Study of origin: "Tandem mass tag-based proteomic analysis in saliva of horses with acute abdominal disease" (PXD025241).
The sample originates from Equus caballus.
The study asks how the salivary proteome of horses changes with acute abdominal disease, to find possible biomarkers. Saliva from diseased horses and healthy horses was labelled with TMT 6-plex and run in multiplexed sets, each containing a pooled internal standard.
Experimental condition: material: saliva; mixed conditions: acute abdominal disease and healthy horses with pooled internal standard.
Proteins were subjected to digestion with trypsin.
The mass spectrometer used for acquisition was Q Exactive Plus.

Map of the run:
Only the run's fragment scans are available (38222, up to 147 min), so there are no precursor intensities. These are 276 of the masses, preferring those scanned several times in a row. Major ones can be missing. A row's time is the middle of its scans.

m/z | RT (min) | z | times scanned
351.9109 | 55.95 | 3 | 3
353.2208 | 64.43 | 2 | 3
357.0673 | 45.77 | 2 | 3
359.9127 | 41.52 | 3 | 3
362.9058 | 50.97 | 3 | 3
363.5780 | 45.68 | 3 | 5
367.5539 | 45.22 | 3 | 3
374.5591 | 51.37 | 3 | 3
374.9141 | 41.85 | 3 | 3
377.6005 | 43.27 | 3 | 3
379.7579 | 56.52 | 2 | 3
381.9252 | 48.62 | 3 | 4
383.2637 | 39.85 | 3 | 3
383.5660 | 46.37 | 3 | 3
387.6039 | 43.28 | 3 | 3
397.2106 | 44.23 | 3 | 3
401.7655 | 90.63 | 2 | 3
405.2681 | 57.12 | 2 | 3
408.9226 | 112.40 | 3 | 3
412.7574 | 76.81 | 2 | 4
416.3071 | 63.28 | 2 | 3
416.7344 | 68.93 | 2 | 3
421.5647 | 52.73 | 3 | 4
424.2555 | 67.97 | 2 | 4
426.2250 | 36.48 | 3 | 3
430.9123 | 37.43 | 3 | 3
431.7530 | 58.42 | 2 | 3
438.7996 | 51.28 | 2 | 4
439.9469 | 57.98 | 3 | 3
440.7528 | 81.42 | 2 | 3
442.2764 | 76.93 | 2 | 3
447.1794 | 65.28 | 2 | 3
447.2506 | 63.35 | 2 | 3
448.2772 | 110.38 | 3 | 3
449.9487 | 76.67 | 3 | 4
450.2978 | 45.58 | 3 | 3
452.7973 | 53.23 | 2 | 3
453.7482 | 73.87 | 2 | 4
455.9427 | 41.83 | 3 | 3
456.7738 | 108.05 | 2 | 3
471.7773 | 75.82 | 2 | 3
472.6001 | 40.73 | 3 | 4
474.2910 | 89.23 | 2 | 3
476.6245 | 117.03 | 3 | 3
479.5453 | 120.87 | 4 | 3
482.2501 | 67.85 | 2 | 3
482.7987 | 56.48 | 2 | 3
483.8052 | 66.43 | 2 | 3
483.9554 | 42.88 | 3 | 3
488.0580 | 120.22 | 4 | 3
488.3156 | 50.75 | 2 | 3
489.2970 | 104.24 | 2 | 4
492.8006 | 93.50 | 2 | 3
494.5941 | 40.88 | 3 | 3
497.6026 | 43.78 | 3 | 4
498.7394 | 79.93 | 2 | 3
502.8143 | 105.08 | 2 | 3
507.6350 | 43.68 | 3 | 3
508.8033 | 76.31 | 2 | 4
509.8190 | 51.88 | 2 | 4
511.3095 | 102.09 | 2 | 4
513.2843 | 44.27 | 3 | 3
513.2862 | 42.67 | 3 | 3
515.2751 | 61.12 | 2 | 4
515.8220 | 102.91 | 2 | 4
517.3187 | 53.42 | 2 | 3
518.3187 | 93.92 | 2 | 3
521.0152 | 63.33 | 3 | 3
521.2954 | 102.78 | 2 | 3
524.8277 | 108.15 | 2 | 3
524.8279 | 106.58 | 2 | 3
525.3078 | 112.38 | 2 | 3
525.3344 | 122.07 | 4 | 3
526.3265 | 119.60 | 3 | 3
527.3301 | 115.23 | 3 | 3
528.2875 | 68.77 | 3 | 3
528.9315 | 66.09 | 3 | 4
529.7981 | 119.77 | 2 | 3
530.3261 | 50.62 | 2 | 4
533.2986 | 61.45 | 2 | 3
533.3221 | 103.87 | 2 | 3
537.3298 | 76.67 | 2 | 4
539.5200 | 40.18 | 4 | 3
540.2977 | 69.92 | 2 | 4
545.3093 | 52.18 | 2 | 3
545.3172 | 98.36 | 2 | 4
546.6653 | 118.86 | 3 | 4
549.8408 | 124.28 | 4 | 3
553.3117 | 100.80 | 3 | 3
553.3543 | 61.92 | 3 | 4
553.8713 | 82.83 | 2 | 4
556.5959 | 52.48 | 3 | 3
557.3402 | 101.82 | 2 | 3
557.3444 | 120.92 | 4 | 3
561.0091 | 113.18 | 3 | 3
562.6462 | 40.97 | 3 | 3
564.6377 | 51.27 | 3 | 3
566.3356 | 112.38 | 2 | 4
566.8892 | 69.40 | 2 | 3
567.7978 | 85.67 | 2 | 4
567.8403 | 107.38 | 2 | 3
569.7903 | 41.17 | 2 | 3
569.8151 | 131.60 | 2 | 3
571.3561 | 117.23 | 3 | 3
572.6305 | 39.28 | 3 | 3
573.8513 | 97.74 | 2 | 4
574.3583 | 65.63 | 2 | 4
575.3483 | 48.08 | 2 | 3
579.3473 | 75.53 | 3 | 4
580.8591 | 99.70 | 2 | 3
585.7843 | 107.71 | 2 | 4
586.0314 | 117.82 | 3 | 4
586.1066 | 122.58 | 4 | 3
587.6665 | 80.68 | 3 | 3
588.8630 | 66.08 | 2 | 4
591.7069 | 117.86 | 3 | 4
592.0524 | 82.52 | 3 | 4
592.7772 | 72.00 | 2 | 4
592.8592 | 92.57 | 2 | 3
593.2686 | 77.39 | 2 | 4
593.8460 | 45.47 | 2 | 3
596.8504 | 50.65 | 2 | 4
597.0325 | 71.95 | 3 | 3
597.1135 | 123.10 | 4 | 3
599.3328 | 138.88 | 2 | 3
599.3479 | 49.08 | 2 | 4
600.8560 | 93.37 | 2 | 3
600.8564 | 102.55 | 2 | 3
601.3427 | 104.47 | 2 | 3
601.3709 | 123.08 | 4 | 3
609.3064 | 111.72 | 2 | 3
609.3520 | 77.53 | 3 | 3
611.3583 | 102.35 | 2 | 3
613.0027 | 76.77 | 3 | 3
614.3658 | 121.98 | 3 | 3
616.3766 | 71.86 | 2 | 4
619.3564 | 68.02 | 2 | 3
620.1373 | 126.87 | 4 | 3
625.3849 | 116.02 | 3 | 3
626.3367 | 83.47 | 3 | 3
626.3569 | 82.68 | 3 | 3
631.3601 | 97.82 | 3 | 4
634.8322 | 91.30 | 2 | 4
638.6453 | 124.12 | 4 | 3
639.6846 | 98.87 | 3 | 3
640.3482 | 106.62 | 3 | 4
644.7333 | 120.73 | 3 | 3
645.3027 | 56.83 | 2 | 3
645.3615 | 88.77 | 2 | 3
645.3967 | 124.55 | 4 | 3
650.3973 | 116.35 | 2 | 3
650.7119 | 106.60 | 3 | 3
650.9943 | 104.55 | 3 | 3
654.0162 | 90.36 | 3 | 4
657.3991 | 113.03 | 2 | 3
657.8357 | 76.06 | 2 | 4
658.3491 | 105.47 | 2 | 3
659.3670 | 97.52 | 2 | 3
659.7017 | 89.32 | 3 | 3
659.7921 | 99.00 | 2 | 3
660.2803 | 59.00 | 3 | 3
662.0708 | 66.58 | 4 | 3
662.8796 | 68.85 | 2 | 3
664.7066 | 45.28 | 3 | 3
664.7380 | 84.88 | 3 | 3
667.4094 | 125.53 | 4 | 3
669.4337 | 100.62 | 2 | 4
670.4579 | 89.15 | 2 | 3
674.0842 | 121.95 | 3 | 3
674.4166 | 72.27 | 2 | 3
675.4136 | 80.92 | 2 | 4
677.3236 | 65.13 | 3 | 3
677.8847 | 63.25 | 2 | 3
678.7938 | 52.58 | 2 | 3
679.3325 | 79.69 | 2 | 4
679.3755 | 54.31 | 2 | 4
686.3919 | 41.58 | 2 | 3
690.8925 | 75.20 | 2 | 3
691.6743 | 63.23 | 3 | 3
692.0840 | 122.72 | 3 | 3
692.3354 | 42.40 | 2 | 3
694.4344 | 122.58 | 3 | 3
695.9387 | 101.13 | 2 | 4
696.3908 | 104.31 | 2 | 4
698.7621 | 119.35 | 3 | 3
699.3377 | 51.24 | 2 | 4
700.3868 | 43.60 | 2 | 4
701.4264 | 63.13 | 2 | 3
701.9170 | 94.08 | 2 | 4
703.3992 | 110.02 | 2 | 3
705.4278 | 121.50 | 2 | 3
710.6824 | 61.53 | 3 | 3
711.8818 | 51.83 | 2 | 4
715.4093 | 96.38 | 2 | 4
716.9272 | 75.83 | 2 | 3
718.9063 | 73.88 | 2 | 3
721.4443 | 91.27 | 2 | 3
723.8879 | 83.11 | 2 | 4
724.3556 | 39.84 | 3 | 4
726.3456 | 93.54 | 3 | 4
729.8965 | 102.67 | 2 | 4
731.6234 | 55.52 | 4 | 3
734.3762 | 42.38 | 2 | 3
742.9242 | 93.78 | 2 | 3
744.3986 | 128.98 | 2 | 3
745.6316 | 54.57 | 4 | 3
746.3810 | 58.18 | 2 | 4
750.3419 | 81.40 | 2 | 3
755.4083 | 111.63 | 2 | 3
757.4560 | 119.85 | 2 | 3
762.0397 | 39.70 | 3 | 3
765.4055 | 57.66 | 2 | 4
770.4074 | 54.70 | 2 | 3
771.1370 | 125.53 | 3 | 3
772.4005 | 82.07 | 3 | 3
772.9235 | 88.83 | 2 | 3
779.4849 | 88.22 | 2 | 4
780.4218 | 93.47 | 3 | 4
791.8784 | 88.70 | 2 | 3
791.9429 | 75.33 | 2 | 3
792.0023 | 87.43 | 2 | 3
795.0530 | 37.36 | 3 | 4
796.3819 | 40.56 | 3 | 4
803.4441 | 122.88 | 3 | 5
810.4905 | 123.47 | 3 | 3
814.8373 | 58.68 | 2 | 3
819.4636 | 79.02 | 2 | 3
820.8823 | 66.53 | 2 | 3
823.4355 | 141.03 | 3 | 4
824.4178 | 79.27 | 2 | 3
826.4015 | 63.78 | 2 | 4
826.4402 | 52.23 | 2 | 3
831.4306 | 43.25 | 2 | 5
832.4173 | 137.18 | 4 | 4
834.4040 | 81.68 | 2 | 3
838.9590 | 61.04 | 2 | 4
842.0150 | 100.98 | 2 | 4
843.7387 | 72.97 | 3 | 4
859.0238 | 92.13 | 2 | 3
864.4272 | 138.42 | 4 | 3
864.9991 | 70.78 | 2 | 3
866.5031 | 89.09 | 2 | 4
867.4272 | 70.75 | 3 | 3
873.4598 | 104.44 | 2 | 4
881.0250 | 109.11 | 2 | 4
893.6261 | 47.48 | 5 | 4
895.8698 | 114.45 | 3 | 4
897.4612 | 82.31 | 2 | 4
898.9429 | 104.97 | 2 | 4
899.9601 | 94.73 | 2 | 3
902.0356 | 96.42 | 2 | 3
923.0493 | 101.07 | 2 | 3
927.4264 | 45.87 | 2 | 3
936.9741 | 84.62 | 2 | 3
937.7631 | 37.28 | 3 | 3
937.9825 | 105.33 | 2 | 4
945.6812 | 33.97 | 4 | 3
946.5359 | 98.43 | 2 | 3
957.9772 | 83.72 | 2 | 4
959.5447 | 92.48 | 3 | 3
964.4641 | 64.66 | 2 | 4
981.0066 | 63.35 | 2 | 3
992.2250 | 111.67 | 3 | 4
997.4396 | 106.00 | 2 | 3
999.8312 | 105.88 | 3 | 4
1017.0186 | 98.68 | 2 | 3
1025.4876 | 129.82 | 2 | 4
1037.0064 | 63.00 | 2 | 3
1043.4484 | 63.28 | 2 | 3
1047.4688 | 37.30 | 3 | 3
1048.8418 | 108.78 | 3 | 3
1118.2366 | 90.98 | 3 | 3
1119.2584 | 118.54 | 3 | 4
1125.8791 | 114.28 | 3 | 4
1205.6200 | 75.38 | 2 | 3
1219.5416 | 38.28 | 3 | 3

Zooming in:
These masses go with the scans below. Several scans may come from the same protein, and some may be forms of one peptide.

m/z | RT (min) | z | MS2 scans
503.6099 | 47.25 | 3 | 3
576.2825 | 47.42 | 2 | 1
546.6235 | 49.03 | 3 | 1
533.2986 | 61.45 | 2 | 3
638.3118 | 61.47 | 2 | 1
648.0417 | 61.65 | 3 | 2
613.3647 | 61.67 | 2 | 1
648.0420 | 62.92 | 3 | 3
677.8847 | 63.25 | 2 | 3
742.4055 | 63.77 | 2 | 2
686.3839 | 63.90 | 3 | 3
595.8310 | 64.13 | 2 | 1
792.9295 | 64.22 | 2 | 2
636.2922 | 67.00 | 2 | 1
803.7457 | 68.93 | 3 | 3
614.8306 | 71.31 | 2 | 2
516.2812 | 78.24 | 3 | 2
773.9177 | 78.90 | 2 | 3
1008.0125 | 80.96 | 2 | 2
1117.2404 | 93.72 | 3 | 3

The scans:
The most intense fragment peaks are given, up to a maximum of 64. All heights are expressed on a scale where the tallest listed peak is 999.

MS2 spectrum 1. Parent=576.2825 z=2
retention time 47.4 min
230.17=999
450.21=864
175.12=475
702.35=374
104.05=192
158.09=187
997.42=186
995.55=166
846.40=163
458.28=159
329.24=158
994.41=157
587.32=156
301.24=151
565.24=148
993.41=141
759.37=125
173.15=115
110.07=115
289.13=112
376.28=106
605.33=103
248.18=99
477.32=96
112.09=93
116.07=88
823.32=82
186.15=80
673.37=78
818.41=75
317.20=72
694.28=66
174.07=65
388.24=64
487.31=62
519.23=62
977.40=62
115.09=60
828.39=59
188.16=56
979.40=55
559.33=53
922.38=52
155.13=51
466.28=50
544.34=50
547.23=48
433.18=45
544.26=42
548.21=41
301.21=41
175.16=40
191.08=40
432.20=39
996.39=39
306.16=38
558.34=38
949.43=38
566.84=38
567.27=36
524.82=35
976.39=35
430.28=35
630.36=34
Peptide: [+229.1629]-VEEDGSMR
Probability: 99%
From: a variant or close relative of Major allergen Equ c 1 (Q95182)
Peak assignments:
175.12 y1 +R
306.16 y2 +M
450.21 y4 +GS
565.24 y5 +D
694.28 y6 +E
823.32 y7 +E
329.24 b1 +[+229.1629]-V
458.28 b2 +E
587.32 b3 +E
702.35 b4 +D
759.37 b5 +G
846.40 b6 +S
158.09 y1-NH3
289.13 y2-NH3
432.20 y4-H2O
433.18 y4-NH3
547.23 y5-H2O
548.21 y5-NH3
828.39 b6-H2O
301.24 a1
430.28 a2
559.33 a3
818.41 a6
567.27 precursor-H2O 2+
104.05 immonium M
112.09 immonium R-NH3
230.17 intact tag

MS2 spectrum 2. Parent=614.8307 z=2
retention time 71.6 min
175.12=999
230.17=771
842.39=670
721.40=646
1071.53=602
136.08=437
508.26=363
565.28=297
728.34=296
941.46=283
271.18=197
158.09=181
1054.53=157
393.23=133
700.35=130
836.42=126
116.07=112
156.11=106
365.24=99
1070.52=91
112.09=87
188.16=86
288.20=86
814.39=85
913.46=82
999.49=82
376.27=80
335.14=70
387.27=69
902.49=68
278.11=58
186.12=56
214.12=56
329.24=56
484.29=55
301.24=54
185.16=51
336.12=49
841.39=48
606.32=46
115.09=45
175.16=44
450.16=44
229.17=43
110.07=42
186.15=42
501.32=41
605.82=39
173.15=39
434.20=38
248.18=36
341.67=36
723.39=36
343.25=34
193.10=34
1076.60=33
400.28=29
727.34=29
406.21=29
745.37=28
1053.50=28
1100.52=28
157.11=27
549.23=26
Peptide: [+229.1629]-YDGYNVLR
Probability: 99%
From: a variant or close relative of Major allergen Equ c 1 (Q95182)
Peak assignments:
175.12 y1 +R
288.20 y2 +L
387.27 y3 +V
501.32 y4 +N
721.40 y6 +GY
836.42 y7 +D
393.23 b1 +[+229.1629]-Y
508.26 b2 +D
565.28 b3 +G
728.34 b4 +Y
842.39 b5 +N
941.46 b6 +V
157.11 y1-H2O
158.09 y1-NH3
271.18 y2-NH3
484.29 y4-NH3
365.24 a1
700.35 a4
814.39 a5
913.46 a6
605.82 precursor-H2O 2+
606.32 precursor-NH3 2+
186.12 int NV-CO
214.12 int NV
278.11 int YN
335.14 int GYN
336.12 int DGY
434.20 int GYNV
450.16 int DGYN
112.09 immonium R-NH3
136.08 immonium Y
230.17 intact tag

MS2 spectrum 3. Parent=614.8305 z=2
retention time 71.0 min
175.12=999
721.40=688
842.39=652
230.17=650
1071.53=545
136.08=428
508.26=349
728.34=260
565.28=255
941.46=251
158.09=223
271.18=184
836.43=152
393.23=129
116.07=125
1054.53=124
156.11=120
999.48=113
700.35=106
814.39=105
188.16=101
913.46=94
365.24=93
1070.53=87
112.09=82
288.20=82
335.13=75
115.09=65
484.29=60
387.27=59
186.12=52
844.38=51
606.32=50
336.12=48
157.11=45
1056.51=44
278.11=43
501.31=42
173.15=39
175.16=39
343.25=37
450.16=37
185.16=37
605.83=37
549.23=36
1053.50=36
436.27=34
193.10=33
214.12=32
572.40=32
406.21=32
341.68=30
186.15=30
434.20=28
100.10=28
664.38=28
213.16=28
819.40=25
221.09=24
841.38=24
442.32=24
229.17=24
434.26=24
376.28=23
The same precursor as scan 2. Shared peaks include scan 2's b5, b6, y1, y2, y3, y4, y6 and y7.
Peptide: [+229.1629]-YDGYNVLR
Probability: 99%
From: a variant or close relative of Major allergen Equ c 1 (Q95182)
Peak assignments:
175.12 y1 +R
288.20 y2 +L
387.27 y3 +V
501.31 y4 +N
664.38 y5 +Y
721.40 y6 +G
836.43 y7 +D
393.23 b1 +[+229.1629]-Y
508.26 b2 +D
565.28 b3 +G
728.34 b4 +Y
842.39 b5 +N
941.46 b6 +V
157.11 y1-H2O
158.09 y1-NH3
271.18 y2-NH3
484.29 y4-NH3
819.40 y7-NH3
365.24 a1
700.35 a4
814.39 a5
913.46 a6
605.83 precursor-H2O 2+
606.32 precursor-NH3 2+
185.16 int VL-CO
186.12 int NV-CO
193.10 int GY-CO
213.16 int VL
214.12 int NV
221.09 int GY
278.11 int YN
335.13 int GYN
336.12 int DGY
434.20 int GYNV
450.16 int DGYN
112.09 immonium R-NH3
136.08 immonium Y
230.17 intact tag

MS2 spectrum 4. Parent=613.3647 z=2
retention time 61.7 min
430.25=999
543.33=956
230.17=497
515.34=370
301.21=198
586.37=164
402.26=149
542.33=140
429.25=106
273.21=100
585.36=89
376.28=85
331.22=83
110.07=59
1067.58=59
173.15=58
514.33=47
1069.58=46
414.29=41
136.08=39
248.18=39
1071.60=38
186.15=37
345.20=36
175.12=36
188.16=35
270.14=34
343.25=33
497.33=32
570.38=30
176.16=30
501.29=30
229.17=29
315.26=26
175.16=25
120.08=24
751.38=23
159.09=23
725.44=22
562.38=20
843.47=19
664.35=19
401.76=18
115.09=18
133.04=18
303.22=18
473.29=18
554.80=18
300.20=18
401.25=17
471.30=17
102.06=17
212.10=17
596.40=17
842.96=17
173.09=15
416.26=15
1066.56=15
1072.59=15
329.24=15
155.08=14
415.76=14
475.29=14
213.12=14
Peptide: [+229.1629]-DGVYSVK[+229.1629]
Probability: 60%
From: a variant or close relative of Major allergen Equ c 1 (Q95182), if the peptide is right
Peak assignments:
376.28 y1 +K[+229.1629]
562.38 y3 +SV
725.44 y4 +Y
345.20 b1 +[+229.1629]-D
501.29 b3 +GV
664.35 b4 +Y
751.38 b5 +S
473.29 a3
136.08 immonium Y
230.17 intact tag

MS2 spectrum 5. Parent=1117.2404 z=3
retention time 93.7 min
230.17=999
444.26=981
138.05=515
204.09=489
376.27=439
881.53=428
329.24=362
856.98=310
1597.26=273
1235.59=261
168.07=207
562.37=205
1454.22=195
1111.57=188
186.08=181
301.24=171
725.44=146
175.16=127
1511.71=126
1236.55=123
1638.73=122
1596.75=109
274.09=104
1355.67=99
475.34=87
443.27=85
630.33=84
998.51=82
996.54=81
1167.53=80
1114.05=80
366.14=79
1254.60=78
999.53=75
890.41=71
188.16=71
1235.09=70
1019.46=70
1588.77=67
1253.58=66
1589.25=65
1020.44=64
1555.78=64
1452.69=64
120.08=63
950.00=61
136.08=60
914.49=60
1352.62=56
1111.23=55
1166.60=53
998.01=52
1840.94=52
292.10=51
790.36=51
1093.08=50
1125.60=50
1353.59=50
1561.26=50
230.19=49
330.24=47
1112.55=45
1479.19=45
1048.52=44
Peptide: [+229.1629]-VNGEC[+57.0215]TEFSVVADK[+229.1629]TEEDGVYSVK[+229.1629]
Probability: 99%
From: a variant or close relative of Major allergen Equ c 1 (Q95182)
Peak assignments:
376.27 y1 +K[+229.1629]
475.34 y2 +V
562.37 y3 +S
725.44 y4 +Y
881.53 y6 +GV
996.54 y7 +D
1125.60 y8 +E
1355.67 y10 +TE
856.98 y11 2+ +K[+229.1629]
914.49 y12 2+ +D
950.00 y13 2+ +A
999.53 y14 2+ +V
1454.22 y22 2+
329.24 b1 +[+229.1629]-V
890.41 b6
1019.46 b7 +E
1253.58 b9 +FS
1352.62 b10 +V
998.01 b14 2+
1048.52 b15 2+ +T
1235.09 b18 2+ +EED
1236.55 b9-NH3
1254.60 b19-H2O 2+
1479.19 b23-NH3 2+
301.24 a1
1111.23 precursor-H2O 3+
1111.57 precursor-NH3 3+
120.08 immonium F
136.08 immonium Y
230.17 intact tag
998.51 b14 2+ 13C

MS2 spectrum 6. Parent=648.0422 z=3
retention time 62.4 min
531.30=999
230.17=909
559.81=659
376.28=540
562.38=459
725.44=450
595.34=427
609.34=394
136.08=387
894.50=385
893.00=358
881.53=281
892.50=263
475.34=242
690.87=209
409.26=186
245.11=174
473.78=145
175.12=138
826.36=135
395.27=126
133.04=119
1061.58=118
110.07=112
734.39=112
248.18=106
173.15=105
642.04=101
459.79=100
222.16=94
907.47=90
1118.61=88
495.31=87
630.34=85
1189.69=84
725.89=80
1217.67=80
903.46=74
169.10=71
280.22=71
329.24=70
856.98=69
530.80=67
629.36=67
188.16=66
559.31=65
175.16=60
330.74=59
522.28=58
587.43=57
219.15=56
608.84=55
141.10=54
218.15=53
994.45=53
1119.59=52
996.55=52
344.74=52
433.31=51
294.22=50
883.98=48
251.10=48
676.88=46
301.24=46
Against scan 5, this peptide measures about 1407.59 Da lighter. The peaks in common include that scan's y1, y2, y3, y4, y6 and y7. Moved by the same mass, divided by the ion's charge: scan 5's b14 2+ to 294.22 (b1 2+ here), b18 2+ to 531.30 (b5 2+ here).
Peptide: [+229.1629]-K[+229.1629]TEEDGVYSVK[+229.1629]
Probability: 99%
From: a variant or close relative of Major allergen Equ c 1 (Q95182)
Peak assignments:
376.28 y1 +K[+229.1629]
475.34 y2 +V
562.38 y3 +S
725.44 y4 +Y
881.53 y6 +GV
996.55 y7 +D
587.43 b1 +[+229.1629]-K[+229.1629]
294.22 b1 2+
344.74 b2 2+ +T
409.26 b3 2+ +E
473.78 b4 2+ +E
1061.58 b5 +D
531.30 b5 2+
1118.61 b6 +G
559.81 b6 2+
1217.67 b7 +V
609.34 b7 2+
690.87 b8 2+ +Y
734.39 b9 2+ +S
1189.69 a7
642.04 precursor-H2O 3+
251.10 int YS
136.08 immonium Y
230.17 intact tag

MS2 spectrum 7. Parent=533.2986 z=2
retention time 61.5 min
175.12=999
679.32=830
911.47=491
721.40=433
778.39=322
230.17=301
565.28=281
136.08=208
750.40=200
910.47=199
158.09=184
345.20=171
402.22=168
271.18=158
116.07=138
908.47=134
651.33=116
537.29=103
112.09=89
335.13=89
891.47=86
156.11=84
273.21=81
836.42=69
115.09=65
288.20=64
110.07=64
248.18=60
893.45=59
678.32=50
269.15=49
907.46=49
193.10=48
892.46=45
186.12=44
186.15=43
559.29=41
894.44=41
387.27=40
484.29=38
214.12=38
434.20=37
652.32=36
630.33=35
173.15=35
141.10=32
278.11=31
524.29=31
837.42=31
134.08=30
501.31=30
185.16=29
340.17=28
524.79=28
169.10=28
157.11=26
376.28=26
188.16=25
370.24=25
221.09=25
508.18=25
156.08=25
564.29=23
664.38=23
Against scan 3, this peptide measures about 163.06 Da lighter. Recurring here: that scan's y1, y2, y3, y4, y5 and y6. Moved by the same mass: that scan's b2 to 345.20 (b1 here), b3 to 402.22 (b2 here), b4 to 565.28 (b3 here), b5 to 679.32 (b4 here), b6 to 778.39 (b5 here).
Peptide: [+229.1629]-DGYNVLR
Probability: 99%
From: a variant or close relative of Major allergen Equ c 1 (Q95182)
Peak assignments:
175.12 y1 +R
288.20 y2 +L
387.27 y3 +V
501.31 y4 +N
664.38 y5 +Y
721.40 y6 +G
345.20 b1 +[+229.1629]-D
402.22 b2 +G
565.28 b3 +Y
679.32 b4 +N
778.39 b5 +V
891.47 b6 +L
157.11 y1-H2O
158.09 y1-NH3
271.18 y2-NH3
370.24 y3-NH3
484.29 y4-NH3
537.29 a3
651.33 a4
750.40 a5
524.29 precursor-H2O 2+
524.79 precursor-NH3 2+
186.12 int NV-CO
193.10 int GY-CO
214.12 int NV
221.09 int GY
278.11 int YN
335.13 int GYN
434.20 int GYNV
112.09 immonium R-NH3
136.08 immonium Y
230.17 intact tag

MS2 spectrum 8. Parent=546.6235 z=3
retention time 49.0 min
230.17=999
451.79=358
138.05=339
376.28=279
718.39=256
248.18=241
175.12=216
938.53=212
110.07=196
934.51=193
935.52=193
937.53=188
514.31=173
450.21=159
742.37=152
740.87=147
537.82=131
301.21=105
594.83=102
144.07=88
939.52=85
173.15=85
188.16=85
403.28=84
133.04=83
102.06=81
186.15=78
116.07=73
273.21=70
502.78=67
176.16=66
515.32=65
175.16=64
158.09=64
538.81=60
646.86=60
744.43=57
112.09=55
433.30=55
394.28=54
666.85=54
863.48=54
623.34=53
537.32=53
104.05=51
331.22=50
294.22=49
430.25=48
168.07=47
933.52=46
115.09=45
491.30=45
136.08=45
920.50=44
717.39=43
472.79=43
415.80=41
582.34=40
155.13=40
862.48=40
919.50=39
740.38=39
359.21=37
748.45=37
Peptide: [+229.1629]-EK[+229.1629]VEEDGSMR
Probability: 90%
From: a variant or close relative of Major allergen Equ c 1 (Q95182)
Peak assignments:
175.12 y1 +R
450.21 y4 +GSM
359.21 b1 +[+229.1629]-E
472.79 b4 2+ +K[+229.1629]VE
594.83 b6 2+ +ED
623.34 b7 2+ +G
666.85 b8 2+ +S
158.09 y1-NH3
331.22 a1
102.06 immonium E
104.05 immonium M
112.09 immonium R-NH3
230.17 intact tag

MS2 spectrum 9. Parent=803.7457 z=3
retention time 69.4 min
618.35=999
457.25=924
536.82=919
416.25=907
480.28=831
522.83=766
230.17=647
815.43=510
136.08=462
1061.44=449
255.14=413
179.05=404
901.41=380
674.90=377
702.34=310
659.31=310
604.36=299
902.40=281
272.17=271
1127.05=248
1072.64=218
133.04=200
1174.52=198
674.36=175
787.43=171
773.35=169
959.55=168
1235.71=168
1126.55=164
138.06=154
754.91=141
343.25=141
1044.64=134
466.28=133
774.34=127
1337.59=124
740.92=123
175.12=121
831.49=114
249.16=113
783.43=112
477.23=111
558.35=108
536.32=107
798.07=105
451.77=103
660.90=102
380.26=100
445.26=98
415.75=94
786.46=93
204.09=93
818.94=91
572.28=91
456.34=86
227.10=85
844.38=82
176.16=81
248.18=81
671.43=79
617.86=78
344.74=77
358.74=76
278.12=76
Peptide: [+229.1629]-K[+229.1629]EDAGLYLC[+57.0215]GANSDGQPR
Probability: 75%
Peak assignments:
175.12 y1 +R
272.17 y2 +P
457.25 y4 +GQ
572.28 y5 +D
659.31 y6 +S
773.35 y7 +N
844.38 y8 +A
901.41 y9 +G
1061.44 y10 +C[+57.0215]
1174.52 y11 +L
1337.59 y12 +Y
358.74 b2 2+ +[+229.1629]-K[+229.1629]E
831.49 b3 +D
416.25 b3 2+
451.77 b4 2+ +A
959.55 b5 +G
480.28 b5 2+
1072.64 b6 +L
536.82 b6 2+
1235.71 b7 +Y
618.35 b7 2+
674.90 b8 2+ +L
754.91 b9 2+ +C[+57.0215]
783.43 b10 2+ +G
818.94 b11 2+ +A
255.14 y2-NH3
1044.64 a6
798.07 precursor-NH3 3+
133.04 immonium C(cam)
136.08 immonium Y
230.17 intact tag

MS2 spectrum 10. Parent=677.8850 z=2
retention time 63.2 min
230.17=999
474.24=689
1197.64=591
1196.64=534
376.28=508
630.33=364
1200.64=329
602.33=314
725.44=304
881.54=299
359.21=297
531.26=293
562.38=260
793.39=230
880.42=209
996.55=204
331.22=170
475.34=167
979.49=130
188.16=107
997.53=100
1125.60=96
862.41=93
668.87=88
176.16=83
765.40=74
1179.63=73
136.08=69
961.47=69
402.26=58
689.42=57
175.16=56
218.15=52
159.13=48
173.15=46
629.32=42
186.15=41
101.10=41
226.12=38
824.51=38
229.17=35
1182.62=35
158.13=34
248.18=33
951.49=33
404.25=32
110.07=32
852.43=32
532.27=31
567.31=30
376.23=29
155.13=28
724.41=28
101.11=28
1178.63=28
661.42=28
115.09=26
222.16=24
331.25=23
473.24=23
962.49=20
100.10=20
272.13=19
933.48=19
Compared with scan 6, this peptide measures about 587.35 Da lighter. Shared peaks include scan 6's y1, y2, y3, y4 and y7. Shifted by that mass: scan 6's b5 to 474.24 (b2 here), b6 to 531.26 (b3 here), b7 to 630.33 (b4 here).
Peptide: [+229.1629]-EDGVYSVK[+229.1629]
Probability: 99%
From: a variant or close relative of Major allergen Equ c 1 (Q95182)
Peak assignments:
376.28 y1 +K[+229.1629]
475.34 y2 +V
562.38 y3 +S
725.44 y4 +Y
824.51 y5 +V
996.55 y7 +DG
359.21 b1 +[+229.1629]-E
474.24 b2 +D
531.26 b3 +G
630.33 b4 +V
793.39 b5 +Y
880.42 b6 +S
979.49 b7 +V
862.41 b6-H2O
961.47 b7-H2O
331.22 a1
602.33 a4
852.43 a6
668.87 precursor-H2O 2+
272.13 int DGV
136.08 immonium Y
230.17 intact tag

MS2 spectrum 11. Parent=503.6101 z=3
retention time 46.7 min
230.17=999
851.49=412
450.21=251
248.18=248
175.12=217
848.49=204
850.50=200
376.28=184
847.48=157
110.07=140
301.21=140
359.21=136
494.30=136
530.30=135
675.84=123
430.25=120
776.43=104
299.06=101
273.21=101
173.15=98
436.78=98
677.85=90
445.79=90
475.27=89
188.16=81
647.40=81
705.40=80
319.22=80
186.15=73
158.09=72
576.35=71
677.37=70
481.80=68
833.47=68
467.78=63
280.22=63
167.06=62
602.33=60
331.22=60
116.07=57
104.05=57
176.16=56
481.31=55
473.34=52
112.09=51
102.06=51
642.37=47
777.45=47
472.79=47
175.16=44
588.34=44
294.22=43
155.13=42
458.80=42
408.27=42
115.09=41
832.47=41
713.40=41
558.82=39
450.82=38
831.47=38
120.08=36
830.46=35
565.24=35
Relative to scan 8, the neutral mass is about 129.04 Da lighter. The peaks in common include scan 8's y1 and y4. Shifted by that mass, divided by the ion's charge: scan 8's b4 2+ to 408.27 (b3 2+ here), b6 2+ to 530.30 (b5 2+ here), b7 2+ to 558.82 (b6 2+ here), b8 2+ to 602.33 (b7 2+ here).
Peptide: [+229.1629]-K[+229.1629]VEEDGSMR
Probability: 90%
From: a variant or close relative of Major allergen Equ c 1 (Q95182)
Peak assignments:
175.12 y1 +R
450.21 y4 +GSM
565.24 y5 +D
294.22 b1 2+ +[+229.1629]-K[+229.1629]
408.27 b3 2+ +VE
472.79 b4 2+ +E
530.30 b5 2+ +D
558.82 b6 2+ +G
602.33 b7 2+ +S
158.09 y1-NH3
102.06 immonium E
104.05 immonium M
112.09 immonium R-NH3
230.17 intact tag

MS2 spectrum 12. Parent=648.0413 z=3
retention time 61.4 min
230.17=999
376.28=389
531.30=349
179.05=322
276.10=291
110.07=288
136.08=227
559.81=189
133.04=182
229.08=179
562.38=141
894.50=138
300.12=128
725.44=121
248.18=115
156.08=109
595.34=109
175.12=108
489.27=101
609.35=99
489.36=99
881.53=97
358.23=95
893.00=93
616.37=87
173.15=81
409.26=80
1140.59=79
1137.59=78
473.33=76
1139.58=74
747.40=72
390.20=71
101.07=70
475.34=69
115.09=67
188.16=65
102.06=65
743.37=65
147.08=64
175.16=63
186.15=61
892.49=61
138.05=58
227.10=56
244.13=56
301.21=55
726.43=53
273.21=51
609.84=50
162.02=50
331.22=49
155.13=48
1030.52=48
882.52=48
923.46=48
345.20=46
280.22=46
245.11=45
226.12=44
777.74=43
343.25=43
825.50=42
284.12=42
Same precursor as scan 6. Shared peaks include that scan's b5 2+, b6 2+, b7 2+, y1, y2, y3, y4 and y6.
Peptide: [+229.1629]-K[+229.1629]TEEDGVYSVK[+229.1629]
Probability: 99%
From: a variant or close relative of Major allergen Equ c 1 (Q95182)
Peak assignments:
376.28 y1 +K[+229.1629]
475.34 y2 +V
562.38 y3 +S
725.44 y4 +Y
881.53 y6 +GV
409.26 b3 2+ +[+229.1629]-K[+229.1629]TE
531.30 b5 2+ +ED
559.81 b6 2+ +G
609.35 b7 2+ +V
102.06 immonium E
136.08 immonium Y
230.17 intact tag

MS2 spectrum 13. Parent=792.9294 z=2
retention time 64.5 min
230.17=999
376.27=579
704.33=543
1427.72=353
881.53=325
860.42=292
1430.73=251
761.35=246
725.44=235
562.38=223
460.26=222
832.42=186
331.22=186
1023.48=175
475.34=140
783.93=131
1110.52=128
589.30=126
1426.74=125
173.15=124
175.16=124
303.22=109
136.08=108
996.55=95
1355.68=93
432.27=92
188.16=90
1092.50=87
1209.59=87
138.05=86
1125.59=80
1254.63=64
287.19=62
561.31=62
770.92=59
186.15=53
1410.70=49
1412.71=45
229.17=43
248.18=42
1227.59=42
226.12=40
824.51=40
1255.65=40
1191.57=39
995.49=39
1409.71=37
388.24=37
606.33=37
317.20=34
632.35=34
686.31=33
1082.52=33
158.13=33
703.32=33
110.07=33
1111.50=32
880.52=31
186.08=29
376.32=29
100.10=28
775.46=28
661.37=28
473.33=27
Relative to scan 10, this peptide measures about 230.09 Da heavier. Shared peaks include that scan's y1, y2, y3, y4, y5 and y7. Shifted by that mass: scan 10's b1 to 589.30 (b3 here), b2 to 704.33 (b4 here), b3 to 761.35 (b5 here), b4 to 860.42 (b6 here), b5 to 1023.48 (b7 here).
Peptide: [+229.1629]-TEEDGVYSVK[+229.1629]
Probability: 99%
From: a variant or close relative of Major allergen Equ c 1 (Q95182)
Peak assignments:
376.27 y1 +K[+229.1629]
475.34 y2 +V
562.38 y3 +S
725.44 y4 +Y
824.51 y5 +V
881.53 y6 +G
996.55 y7 +D
1125.59 y8 +E
331.22 b1 +[+229.1629]-T
460.26 b2 +E
589.30 b3 +E
704.33 b4 +D
761.35 b5 +G
860.42 b6 +V
1023.48 b7 +Y
1110.52 b8 +S
1209.59 b9 +V
686.31 b4-H2O
1092.50 b8-H2O
1191.57 b9-H2O
303.22 a1
432.27 a2
561.31 a3
832.42 a6
995.49 a7
1082.52 a8
783.93 precursor-H2O 2+
136.08 immonium Y
230.17 intact tag

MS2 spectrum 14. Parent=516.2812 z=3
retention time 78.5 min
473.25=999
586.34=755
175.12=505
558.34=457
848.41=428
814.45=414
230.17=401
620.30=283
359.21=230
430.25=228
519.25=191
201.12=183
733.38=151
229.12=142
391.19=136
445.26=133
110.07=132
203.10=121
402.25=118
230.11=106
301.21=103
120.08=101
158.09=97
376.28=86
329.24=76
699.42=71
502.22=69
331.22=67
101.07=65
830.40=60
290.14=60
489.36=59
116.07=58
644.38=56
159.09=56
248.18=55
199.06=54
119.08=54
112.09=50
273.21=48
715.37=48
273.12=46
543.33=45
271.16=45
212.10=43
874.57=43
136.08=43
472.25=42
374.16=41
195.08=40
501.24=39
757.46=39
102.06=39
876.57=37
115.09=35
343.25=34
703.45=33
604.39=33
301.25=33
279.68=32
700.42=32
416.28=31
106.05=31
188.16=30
Peptide: [+229.1629]-ENIIDLTQTDR
Probability: 99%
From: a variant or close relative of Major allergen Equ c 1 (Q95182)
Peak assignments:
175.12 y1 +R
290.14 y2 +D
391.19 y3 +T
519.25 y4 +Q
620.30 y5 +T
733.38 y6 +L
848.41 y7 +D
359.21 b1 +[+229.1629]-E
473.25 b2 +N
586.34 b3 +I
699.42 b4 +I
814.45 b5 +D
158.09 y1-NH3
273.12 y2-NH3
374.16 y3-NH3
501.24 y4-H2O
502.22 y4-NH3
715.37 y6-H2O
830.40 y7-H2O
472.25 y8-H2O 2+
331.22 a1
445.26 a2
558.34 a3
201.12 int ID-CO
212.10 int TQ-H2O
229.12 int ID
230.11 int TQ
101.07 immonium Q
102.06 immonium E
112.09 immonium R-NH3
230.17 intact tag

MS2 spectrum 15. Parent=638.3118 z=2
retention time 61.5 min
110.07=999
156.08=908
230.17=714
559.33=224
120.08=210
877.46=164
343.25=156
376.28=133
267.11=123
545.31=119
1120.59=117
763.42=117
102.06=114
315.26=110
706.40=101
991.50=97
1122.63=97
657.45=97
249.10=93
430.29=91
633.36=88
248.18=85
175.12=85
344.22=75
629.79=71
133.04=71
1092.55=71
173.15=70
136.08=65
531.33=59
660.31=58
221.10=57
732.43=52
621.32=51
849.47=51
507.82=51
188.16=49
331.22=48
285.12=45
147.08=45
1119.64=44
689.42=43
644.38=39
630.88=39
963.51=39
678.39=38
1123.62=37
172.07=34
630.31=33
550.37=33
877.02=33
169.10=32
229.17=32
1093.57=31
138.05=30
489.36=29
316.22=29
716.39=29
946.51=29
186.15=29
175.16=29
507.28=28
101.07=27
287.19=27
Peptide: [+229.1629]-ISEFGNNEH
Probability: 99%
From: a variant or close relative of Major allergen Equ c 1 (Q95182)
Peak assignments:
156.08 y1 +H
285.12 y2 +E
343.25 b1 +[+229.1629]-I
430.29 b2 +S
559.33 b3 +E
706.40 b4 +F
763.42 b5 +G
877.46 b6 +N
991.50 b7 +N
267.11 y2-H2O
315.26 a1
531.33 a3
849.47 a6
963.51 a7
629.79 precursor-NH3 2+
172.07 int GN
102.06 immonium E
110.07 immonium H
120.08 immonium F
230.17 intact tag

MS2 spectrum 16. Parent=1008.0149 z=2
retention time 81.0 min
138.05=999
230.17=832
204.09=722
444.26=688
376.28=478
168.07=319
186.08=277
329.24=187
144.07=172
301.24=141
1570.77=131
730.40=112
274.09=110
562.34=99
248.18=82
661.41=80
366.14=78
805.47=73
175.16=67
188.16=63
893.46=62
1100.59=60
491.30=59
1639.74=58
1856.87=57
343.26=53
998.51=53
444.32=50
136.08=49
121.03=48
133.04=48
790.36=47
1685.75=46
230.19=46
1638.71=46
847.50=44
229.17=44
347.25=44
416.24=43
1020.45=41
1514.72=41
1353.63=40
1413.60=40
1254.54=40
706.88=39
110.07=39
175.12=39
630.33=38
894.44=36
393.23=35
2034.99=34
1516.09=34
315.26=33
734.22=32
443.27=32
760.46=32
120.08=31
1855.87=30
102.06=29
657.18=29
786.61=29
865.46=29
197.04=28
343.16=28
Peptide: [+229.1629]-VN[+0.9840]GEC[+57.0215]TEFSVVADK[+229.1629] via the M+1 peak
Probability: 90%
From: a variant or close relative of Major allergen Equ c 1 (Q95182)
Peak assignments:
376.28 y1 +K[+229.1629]
491.30 y2 +D
562.34 y3 +A
661.41 y4 +V
847.50 y6 +SV
1570.77 y12
329.24 b1 +[+229.1629]-V
444.26 b2 +N[+0.9840]
630.33 b4 +GE
790.36 b5 +C[+57.0215]
1020.45 b7 +TE
1254.54 b9 +FS
1353.63 b10 +V
301.24 a1
998.51 precursor-H2O 2+
102.06 immonium E
120.08 immonium F
133.04 immonium C(cam)
230.17 intact tag

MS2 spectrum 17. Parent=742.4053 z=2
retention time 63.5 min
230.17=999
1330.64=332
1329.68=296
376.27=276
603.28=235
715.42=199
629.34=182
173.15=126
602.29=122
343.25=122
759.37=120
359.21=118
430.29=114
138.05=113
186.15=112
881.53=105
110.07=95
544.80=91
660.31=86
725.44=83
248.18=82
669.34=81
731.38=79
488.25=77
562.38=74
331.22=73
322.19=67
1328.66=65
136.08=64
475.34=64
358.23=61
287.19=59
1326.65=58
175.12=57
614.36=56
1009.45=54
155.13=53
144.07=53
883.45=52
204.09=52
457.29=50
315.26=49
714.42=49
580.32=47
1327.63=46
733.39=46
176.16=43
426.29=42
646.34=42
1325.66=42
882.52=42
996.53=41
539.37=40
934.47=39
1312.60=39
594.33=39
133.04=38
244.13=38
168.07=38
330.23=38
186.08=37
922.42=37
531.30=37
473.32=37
Against scan 13, this peptide measures about 101.05 Da lighter. Recurring here: that scan's y1, y2, y3, y4 and y6. Moved by the same mass: that scan's b2 to 359.21 (b1 here), b3 to 488.25 (b2 here), b4 to 603.28 (b3 here), b5 to 660.31 (b4 here), b6 to 759.37 (b5 here).
Peptide: [+229.1629]-EEDGVYSVK[+229.1629]
Probability: 99%
From: a variant or close relative of Major allergen Equ c 1 (Q95182)
Peak assignments:
376.27 y1 +K[+229.1629]
475.34 y2 +V
562.38 y3 +S
725.44 y4 +Y
881.53 y6 +GV
359.21 b1 +[+229.1629]-E
488.25 b2 +E
603.28 b3 +D
660.31 b4 +G
759.37 b5 +V
922.42 b6 +Y
1009.45 b7 +S
331.22 a1
731.38 a5
136.08 immonium Y
230.17 intact tag

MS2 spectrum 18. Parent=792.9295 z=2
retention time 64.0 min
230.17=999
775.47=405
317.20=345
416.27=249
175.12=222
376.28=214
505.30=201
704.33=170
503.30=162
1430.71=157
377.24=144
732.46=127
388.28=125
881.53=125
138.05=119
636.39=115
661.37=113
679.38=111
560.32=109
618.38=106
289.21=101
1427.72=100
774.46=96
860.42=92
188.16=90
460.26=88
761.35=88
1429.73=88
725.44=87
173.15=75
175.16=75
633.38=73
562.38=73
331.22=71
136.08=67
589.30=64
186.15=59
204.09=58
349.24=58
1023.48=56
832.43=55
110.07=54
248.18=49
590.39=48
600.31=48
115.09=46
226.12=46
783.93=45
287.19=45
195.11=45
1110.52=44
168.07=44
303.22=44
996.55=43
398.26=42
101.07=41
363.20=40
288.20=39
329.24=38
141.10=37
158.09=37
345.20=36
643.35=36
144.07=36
Same precursor as scan 13. The peaks in common include scan 13's b6, b7, b8, y1, y3, y4, y6 and y7.
Peptide: [+229.1629]-TEEDGVYSVK[+229.1629]
Probability: 99%
From: a variant or close relative of Major allergen Equ c 1 (Q95182)
Peak assignments:
376.28 y1 +K[+229.1629]
562.38 y3 +SV
725.44 y4 +Y
881.53 y6 +GV
996.55 y7 +D
331.22 b1 +[+229.1629]-T
460.26 b2 +E
589.30 b3 +E
704.33 b4 +D
761.35 b5 +G
860.42 b6 +V
1023.48 b7 +Y
1110.52 b8 +S
303.22 a1
832.43 a6
783.93 precursor-H2O 2+
136.08 immonium Y
230.17 intact tag

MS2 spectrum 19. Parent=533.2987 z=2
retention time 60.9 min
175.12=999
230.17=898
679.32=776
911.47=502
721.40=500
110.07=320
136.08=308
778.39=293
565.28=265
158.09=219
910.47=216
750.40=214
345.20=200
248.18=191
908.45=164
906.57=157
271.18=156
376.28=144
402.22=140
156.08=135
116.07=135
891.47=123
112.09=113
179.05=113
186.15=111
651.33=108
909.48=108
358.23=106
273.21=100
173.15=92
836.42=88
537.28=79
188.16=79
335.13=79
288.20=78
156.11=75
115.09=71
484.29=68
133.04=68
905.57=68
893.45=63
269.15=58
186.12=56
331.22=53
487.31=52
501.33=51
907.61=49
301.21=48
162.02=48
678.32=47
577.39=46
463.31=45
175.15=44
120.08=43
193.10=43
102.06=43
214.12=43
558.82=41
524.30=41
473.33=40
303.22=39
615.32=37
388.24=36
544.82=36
Same precursor as scan 7. Shared peaks include scan 7's b2, b3, b4, b5, b6, y1, y2 and y6.
Peptide: [+229.1629]-DGYNVLR
Probability: 99%
From: a variant or close relative of Major allergen Equ c 1 (Q95182)
Peak assignments:
175.12 y1 +R
288.20 y2 +L
721.40 y6
345.20 b1 +[+229.1629]-D
402.22 b2 +G
565.28 b3 +Y
679.32 b4 +N
778.39 b5 +V
891.47 b6 +L
158.09 y1-NH3
271.18 y2-NH3
484.29 y4-NH3
537.28 a3
651.33 a4
750.40 a5
186.12 int NV-CO
214.12 int NV
335.13 int GYN
112.09 immonium R-NH3
136.08 immonium Y
230.17 intact tag

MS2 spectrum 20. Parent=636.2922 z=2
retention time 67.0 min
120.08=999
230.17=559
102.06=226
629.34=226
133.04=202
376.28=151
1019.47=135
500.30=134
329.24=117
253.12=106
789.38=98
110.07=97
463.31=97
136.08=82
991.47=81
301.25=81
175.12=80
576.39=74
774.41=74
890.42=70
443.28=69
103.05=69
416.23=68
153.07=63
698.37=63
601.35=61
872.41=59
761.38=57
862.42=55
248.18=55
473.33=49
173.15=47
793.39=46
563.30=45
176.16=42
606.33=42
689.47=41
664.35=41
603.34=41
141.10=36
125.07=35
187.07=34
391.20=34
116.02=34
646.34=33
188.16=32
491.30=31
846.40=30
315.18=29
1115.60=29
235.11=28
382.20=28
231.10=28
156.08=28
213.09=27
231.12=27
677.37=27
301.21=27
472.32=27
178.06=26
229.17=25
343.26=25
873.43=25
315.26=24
Against scan 5, this peptide measures about 2078.13 Da lighter. The peaks in common include scan 5's b1, b6 and b7.
Peptide: [+229.1629]-VNGEC[+57.0215]TEFS
Probability: 99%
From: a variant or close relative of Major allergen Equ c 1 (Q95182)
Peak assignments:
253.12 y2 +FS
329.24 b1 +[+229.1629]-V
443.28 b2 +N
500.30 b3 +G
629.34 b4 +E
789.38 b5 +C[+57.0215]
890.42 b6 +T
1019.47 b7 +E
235.11 y2-H2O
872.41 b6-H2O
301.25 a1
601.35 a4
761.38 a5
862.42 a6
991.47 a7
102.06 immonium E
120.08 immonium F
133.04 immonium C(cam)
230.17 intact tag

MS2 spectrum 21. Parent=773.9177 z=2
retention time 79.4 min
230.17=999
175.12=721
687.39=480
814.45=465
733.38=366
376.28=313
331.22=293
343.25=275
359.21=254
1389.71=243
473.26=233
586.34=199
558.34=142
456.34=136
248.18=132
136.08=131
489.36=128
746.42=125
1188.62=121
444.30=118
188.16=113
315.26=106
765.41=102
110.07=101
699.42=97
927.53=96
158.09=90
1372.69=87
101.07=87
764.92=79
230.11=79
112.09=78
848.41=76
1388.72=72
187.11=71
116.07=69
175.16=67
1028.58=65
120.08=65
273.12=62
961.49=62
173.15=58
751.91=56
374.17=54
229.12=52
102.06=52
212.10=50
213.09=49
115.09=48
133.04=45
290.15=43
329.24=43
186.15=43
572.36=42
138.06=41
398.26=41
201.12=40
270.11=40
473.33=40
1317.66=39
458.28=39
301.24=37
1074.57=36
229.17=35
The same neutral mass as scan 14, in a different charge state. Shared peaks include scan 14's b2, b3, b4, b5, y1, y2, y6 and y7.
Peptide: [+229.1629]-ENIIDLTQTDR
Probability: 99%
From: a variant or close relative of Major allergen Equ c 1 (Q95182)
Peak assignments:
175.12 y1 +R
290.15 y2 +D
733.38 y6
848.41 y7 +D
961.49 y8 +I
1074.57 y9 +I
1188.62 y10 +N
359.21 b1 +[+229.1629]-E
473.26 b2 +N
586.34 b3 +I
699.42 b4 +I
814.45 b5 +D
927.53 b6 +L
1028.58 b7 +T
158.09 y1-NH3
273.12 y2-NH3
374.17 y3-NH3
331.22 a1
558.34 a3
764.92 precursor-H2O 2+
765.41 precursor-NH3 2+
201.12 int ID-CO
212.10 int TQ-H2O
229.12 int ID
230.11 int TQ
101.07 immonium Q
102.06 immonium E
112.09 immonium R-NH3
230.17 intact tag

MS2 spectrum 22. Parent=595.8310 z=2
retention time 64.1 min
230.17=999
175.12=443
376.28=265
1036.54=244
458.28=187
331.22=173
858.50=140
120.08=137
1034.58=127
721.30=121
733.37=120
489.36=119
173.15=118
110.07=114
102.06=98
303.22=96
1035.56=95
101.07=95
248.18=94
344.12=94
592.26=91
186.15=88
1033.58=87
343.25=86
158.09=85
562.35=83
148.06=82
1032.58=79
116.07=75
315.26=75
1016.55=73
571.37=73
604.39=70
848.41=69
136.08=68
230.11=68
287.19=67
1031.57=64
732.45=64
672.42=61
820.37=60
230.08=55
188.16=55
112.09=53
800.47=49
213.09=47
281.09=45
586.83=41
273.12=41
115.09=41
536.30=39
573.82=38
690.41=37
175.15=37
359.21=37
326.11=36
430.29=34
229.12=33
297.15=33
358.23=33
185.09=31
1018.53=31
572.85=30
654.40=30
Relative to scan 21, this peptide measures about 356.17 Da lighter. The peaks in common include that scan's y1 and y7. Shifted by that mass: that scan's b4 to 343.25 (b1 here), b5 to 458.28 (b2 here), b6 to 571.37 (b3 here), b7 to 672.42 (b4 here).
Peptide: [+229.1629]-IDLTQTDR
Probability: 99%
From: a variant or close relative of Major allergen Equ c 1 (Q95182)
Peak assignments:
175.12 y1 +R
848.41 y7
343.25 b1 +[+229.1629]-I
458.28 b2 +D
571.37 b3 +L
672.42 b4 +T
800.47 b5 +Q
1016.55 b7 +TD
158.09 y1-NH3
273.12 y2-NH3
654.40 b4-H2O
315.26 a1
586.83 precursor-H2O 2+
101.07 immonium Q
112.09 immonium R-NH3
230.17 intact tag

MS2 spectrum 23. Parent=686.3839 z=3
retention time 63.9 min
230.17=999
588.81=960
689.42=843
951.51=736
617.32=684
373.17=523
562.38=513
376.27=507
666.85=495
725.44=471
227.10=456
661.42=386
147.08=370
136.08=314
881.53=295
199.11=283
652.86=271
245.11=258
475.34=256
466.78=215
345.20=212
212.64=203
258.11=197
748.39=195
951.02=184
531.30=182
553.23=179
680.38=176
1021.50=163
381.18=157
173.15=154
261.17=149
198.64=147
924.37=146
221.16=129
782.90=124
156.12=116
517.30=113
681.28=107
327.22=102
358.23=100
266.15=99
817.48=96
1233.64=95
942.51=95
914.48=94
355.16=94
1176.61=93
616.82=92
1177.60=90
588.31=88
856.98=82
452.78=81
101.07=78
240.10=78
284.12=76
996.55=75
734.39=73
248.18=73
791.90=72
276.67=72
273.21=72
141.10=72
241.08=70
Compared with scan 6, this peptide measures about 115.03 Da heavier. The peaks in common include that scan's y1, y2, y3, y4, y6 and y7. Moved by the same mass, divided by the ion's charge: that scan's b3 2+ to 466.78 (b4 2+ here), b4 2+ to 531.30 (b5 2+ here), b5 to 1176.61 (b6 here), b5 2+ to 588.81 (b6 2+ here), b6 to 1233.64 (b7 here).
Peptide: [+229.1629]-DK[+229.1629]TEEDGVYSVK[+229.1629]
Probability: 99%
From: a variant or close relative of Major allergen Equ c 1 (Q95182)
Peak assignments:
376.27 y1 +K[+229.1629]
475.34 y2 +V
562.38 y3 +S
725.44 y4 +Y
881.53 y6 +GV
996.55 y7 +D
856.98 y11 2+
345.20 b1 +[+229.1629]-D
466.78 b4 2+ +K[+229.1629]TE
531.30 b5 2+ +E
1176.61 b6 +D
588.81 b6 2+
1233.64 b7 +G
617.32 b7 2+
666.85 b8 2+ +V
748.39 b9 2+ +Y
791.90 b10 2+ +S
782.90 b10-H2O 2+
680.38 precursor-H2O 3+
136.08 immonium Y
230.17 intact tag

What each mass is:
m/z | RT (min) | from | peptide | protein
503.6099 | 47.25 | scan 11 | [+229.1629]-K[+229.1629]VEEDGSMR | a variant or close relative of Major allergen Equ c 1 (Q95182)
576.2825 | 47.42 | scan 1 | [+229.1629]-VEEDGSMR | a variant or close relative of Major allergen Equ c 1 (Q95182)
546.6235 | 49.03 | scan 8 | [+229.1629]-EK[+229.1629]VEEDGSMR | a variant or close relative of Major allergen Equ c 1 (Q95182)
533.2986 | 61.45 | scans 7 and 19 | [+229.1629]-DGYNVLR | a variant or close relative of Major allergen Equ c 1 (Q95182)
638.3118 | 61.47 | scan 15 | [+229.1629]-ISEFGNNEH | a variant or close relative of Major allergen Equ c 1 (Q95182)
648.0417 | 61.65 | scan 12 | [+229.1629]-K[+229.1629]TEEDGVYSVK[+229.1629] | a variant or close relative of Major allergen Equ c 1 (Q95182)
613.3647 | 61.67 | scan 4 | [+229.1629]-DGVYSVK[+229.1629] (uncertain) | a variant or close relative of Major allergen Equ c 1 (Q95182), if the peptide is right
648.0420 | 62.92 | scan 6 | [+229.1629]-K[+229.1629]TEEDGVYSVK[+229.1629] | a variant or close relative of Major allergen Equ c 1 (Q95182)
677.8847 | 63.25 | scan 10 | [+229.1629]-EDGVYSVK[+229.1629] | a variant or close relative of Major allergen Equ c 1 (Q95182)
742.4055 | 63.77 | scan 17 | [+229.1629]-EEDGVYSVK[+229.1629] | a variant or close relative of Major allergen Equ c 1 (Q95182)
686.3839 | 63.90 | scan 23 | [+229.1629]-DK[+229.1629]TEEDGVYSVK[+229.1629] | a variant or close relative of Major allergen Equ c 1 (Q95182)
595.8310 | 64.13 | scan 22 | [+229.1629]-IDLTQTDR | a variant or close relative of Major allergen Equ c 1 (Q95182)
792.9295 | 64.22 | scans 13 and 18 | [+229.1629]-TEEDGVYSVK[+229.1629] | a variant or close relative of Major allergen Equ c 1 (Q95182)
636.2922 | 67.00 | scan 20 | [+229.1629]-VNGEC[+57.0215]TEFS | a variant or close relative of Major allergen Equ c 1 (Q95182)
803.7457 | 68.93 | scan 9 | [+229.1629]-K[+229.1629]EDAGLYLC[+57.0215]GANSDGQPR (uncertain) | -
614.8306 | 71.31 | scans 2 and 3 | [+229.1629]-YDGYNVLR | a variant or close relative of Major allergen Equ c 1 (Q95182)
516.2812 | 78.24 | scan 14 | [+229.1629]-ENIIDLTQTDR | a variant or close relative of Major allergen Equ c 1 (Q95182)
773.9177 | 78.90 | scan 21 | [+229.1629]-ENIIDLTQTDR | a variant or close relative of Major allergen Equ c 1 (Q95182)
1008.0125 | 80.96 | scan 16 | [+229.1629]-VN[+0.9840]GEC[+57.0215]TEFSVVADK[+229.1629] via the M+1 peak | a variant or close relative of Major allergen Equ c 1 (Q95182)
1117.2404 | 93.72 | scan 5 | [+229.1629]-VNGEC[+57.0215]TEFSVVADK[+229.1629]TEEDGVYSVK[+229.1629] | a variant or close relative of Major allergen Equ c 1 (Q95182)

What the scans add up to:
- Scans 1, 2, 3, 5, 6, 7, 8, 10, 11, 12, 13, 14, 15, 16, 17, 18, 19, 20, 21, 22 and 23: 16 peptides of Major allergen Equ c 1 (Q95182) or of its close relatives. Scan 4 may belong here too.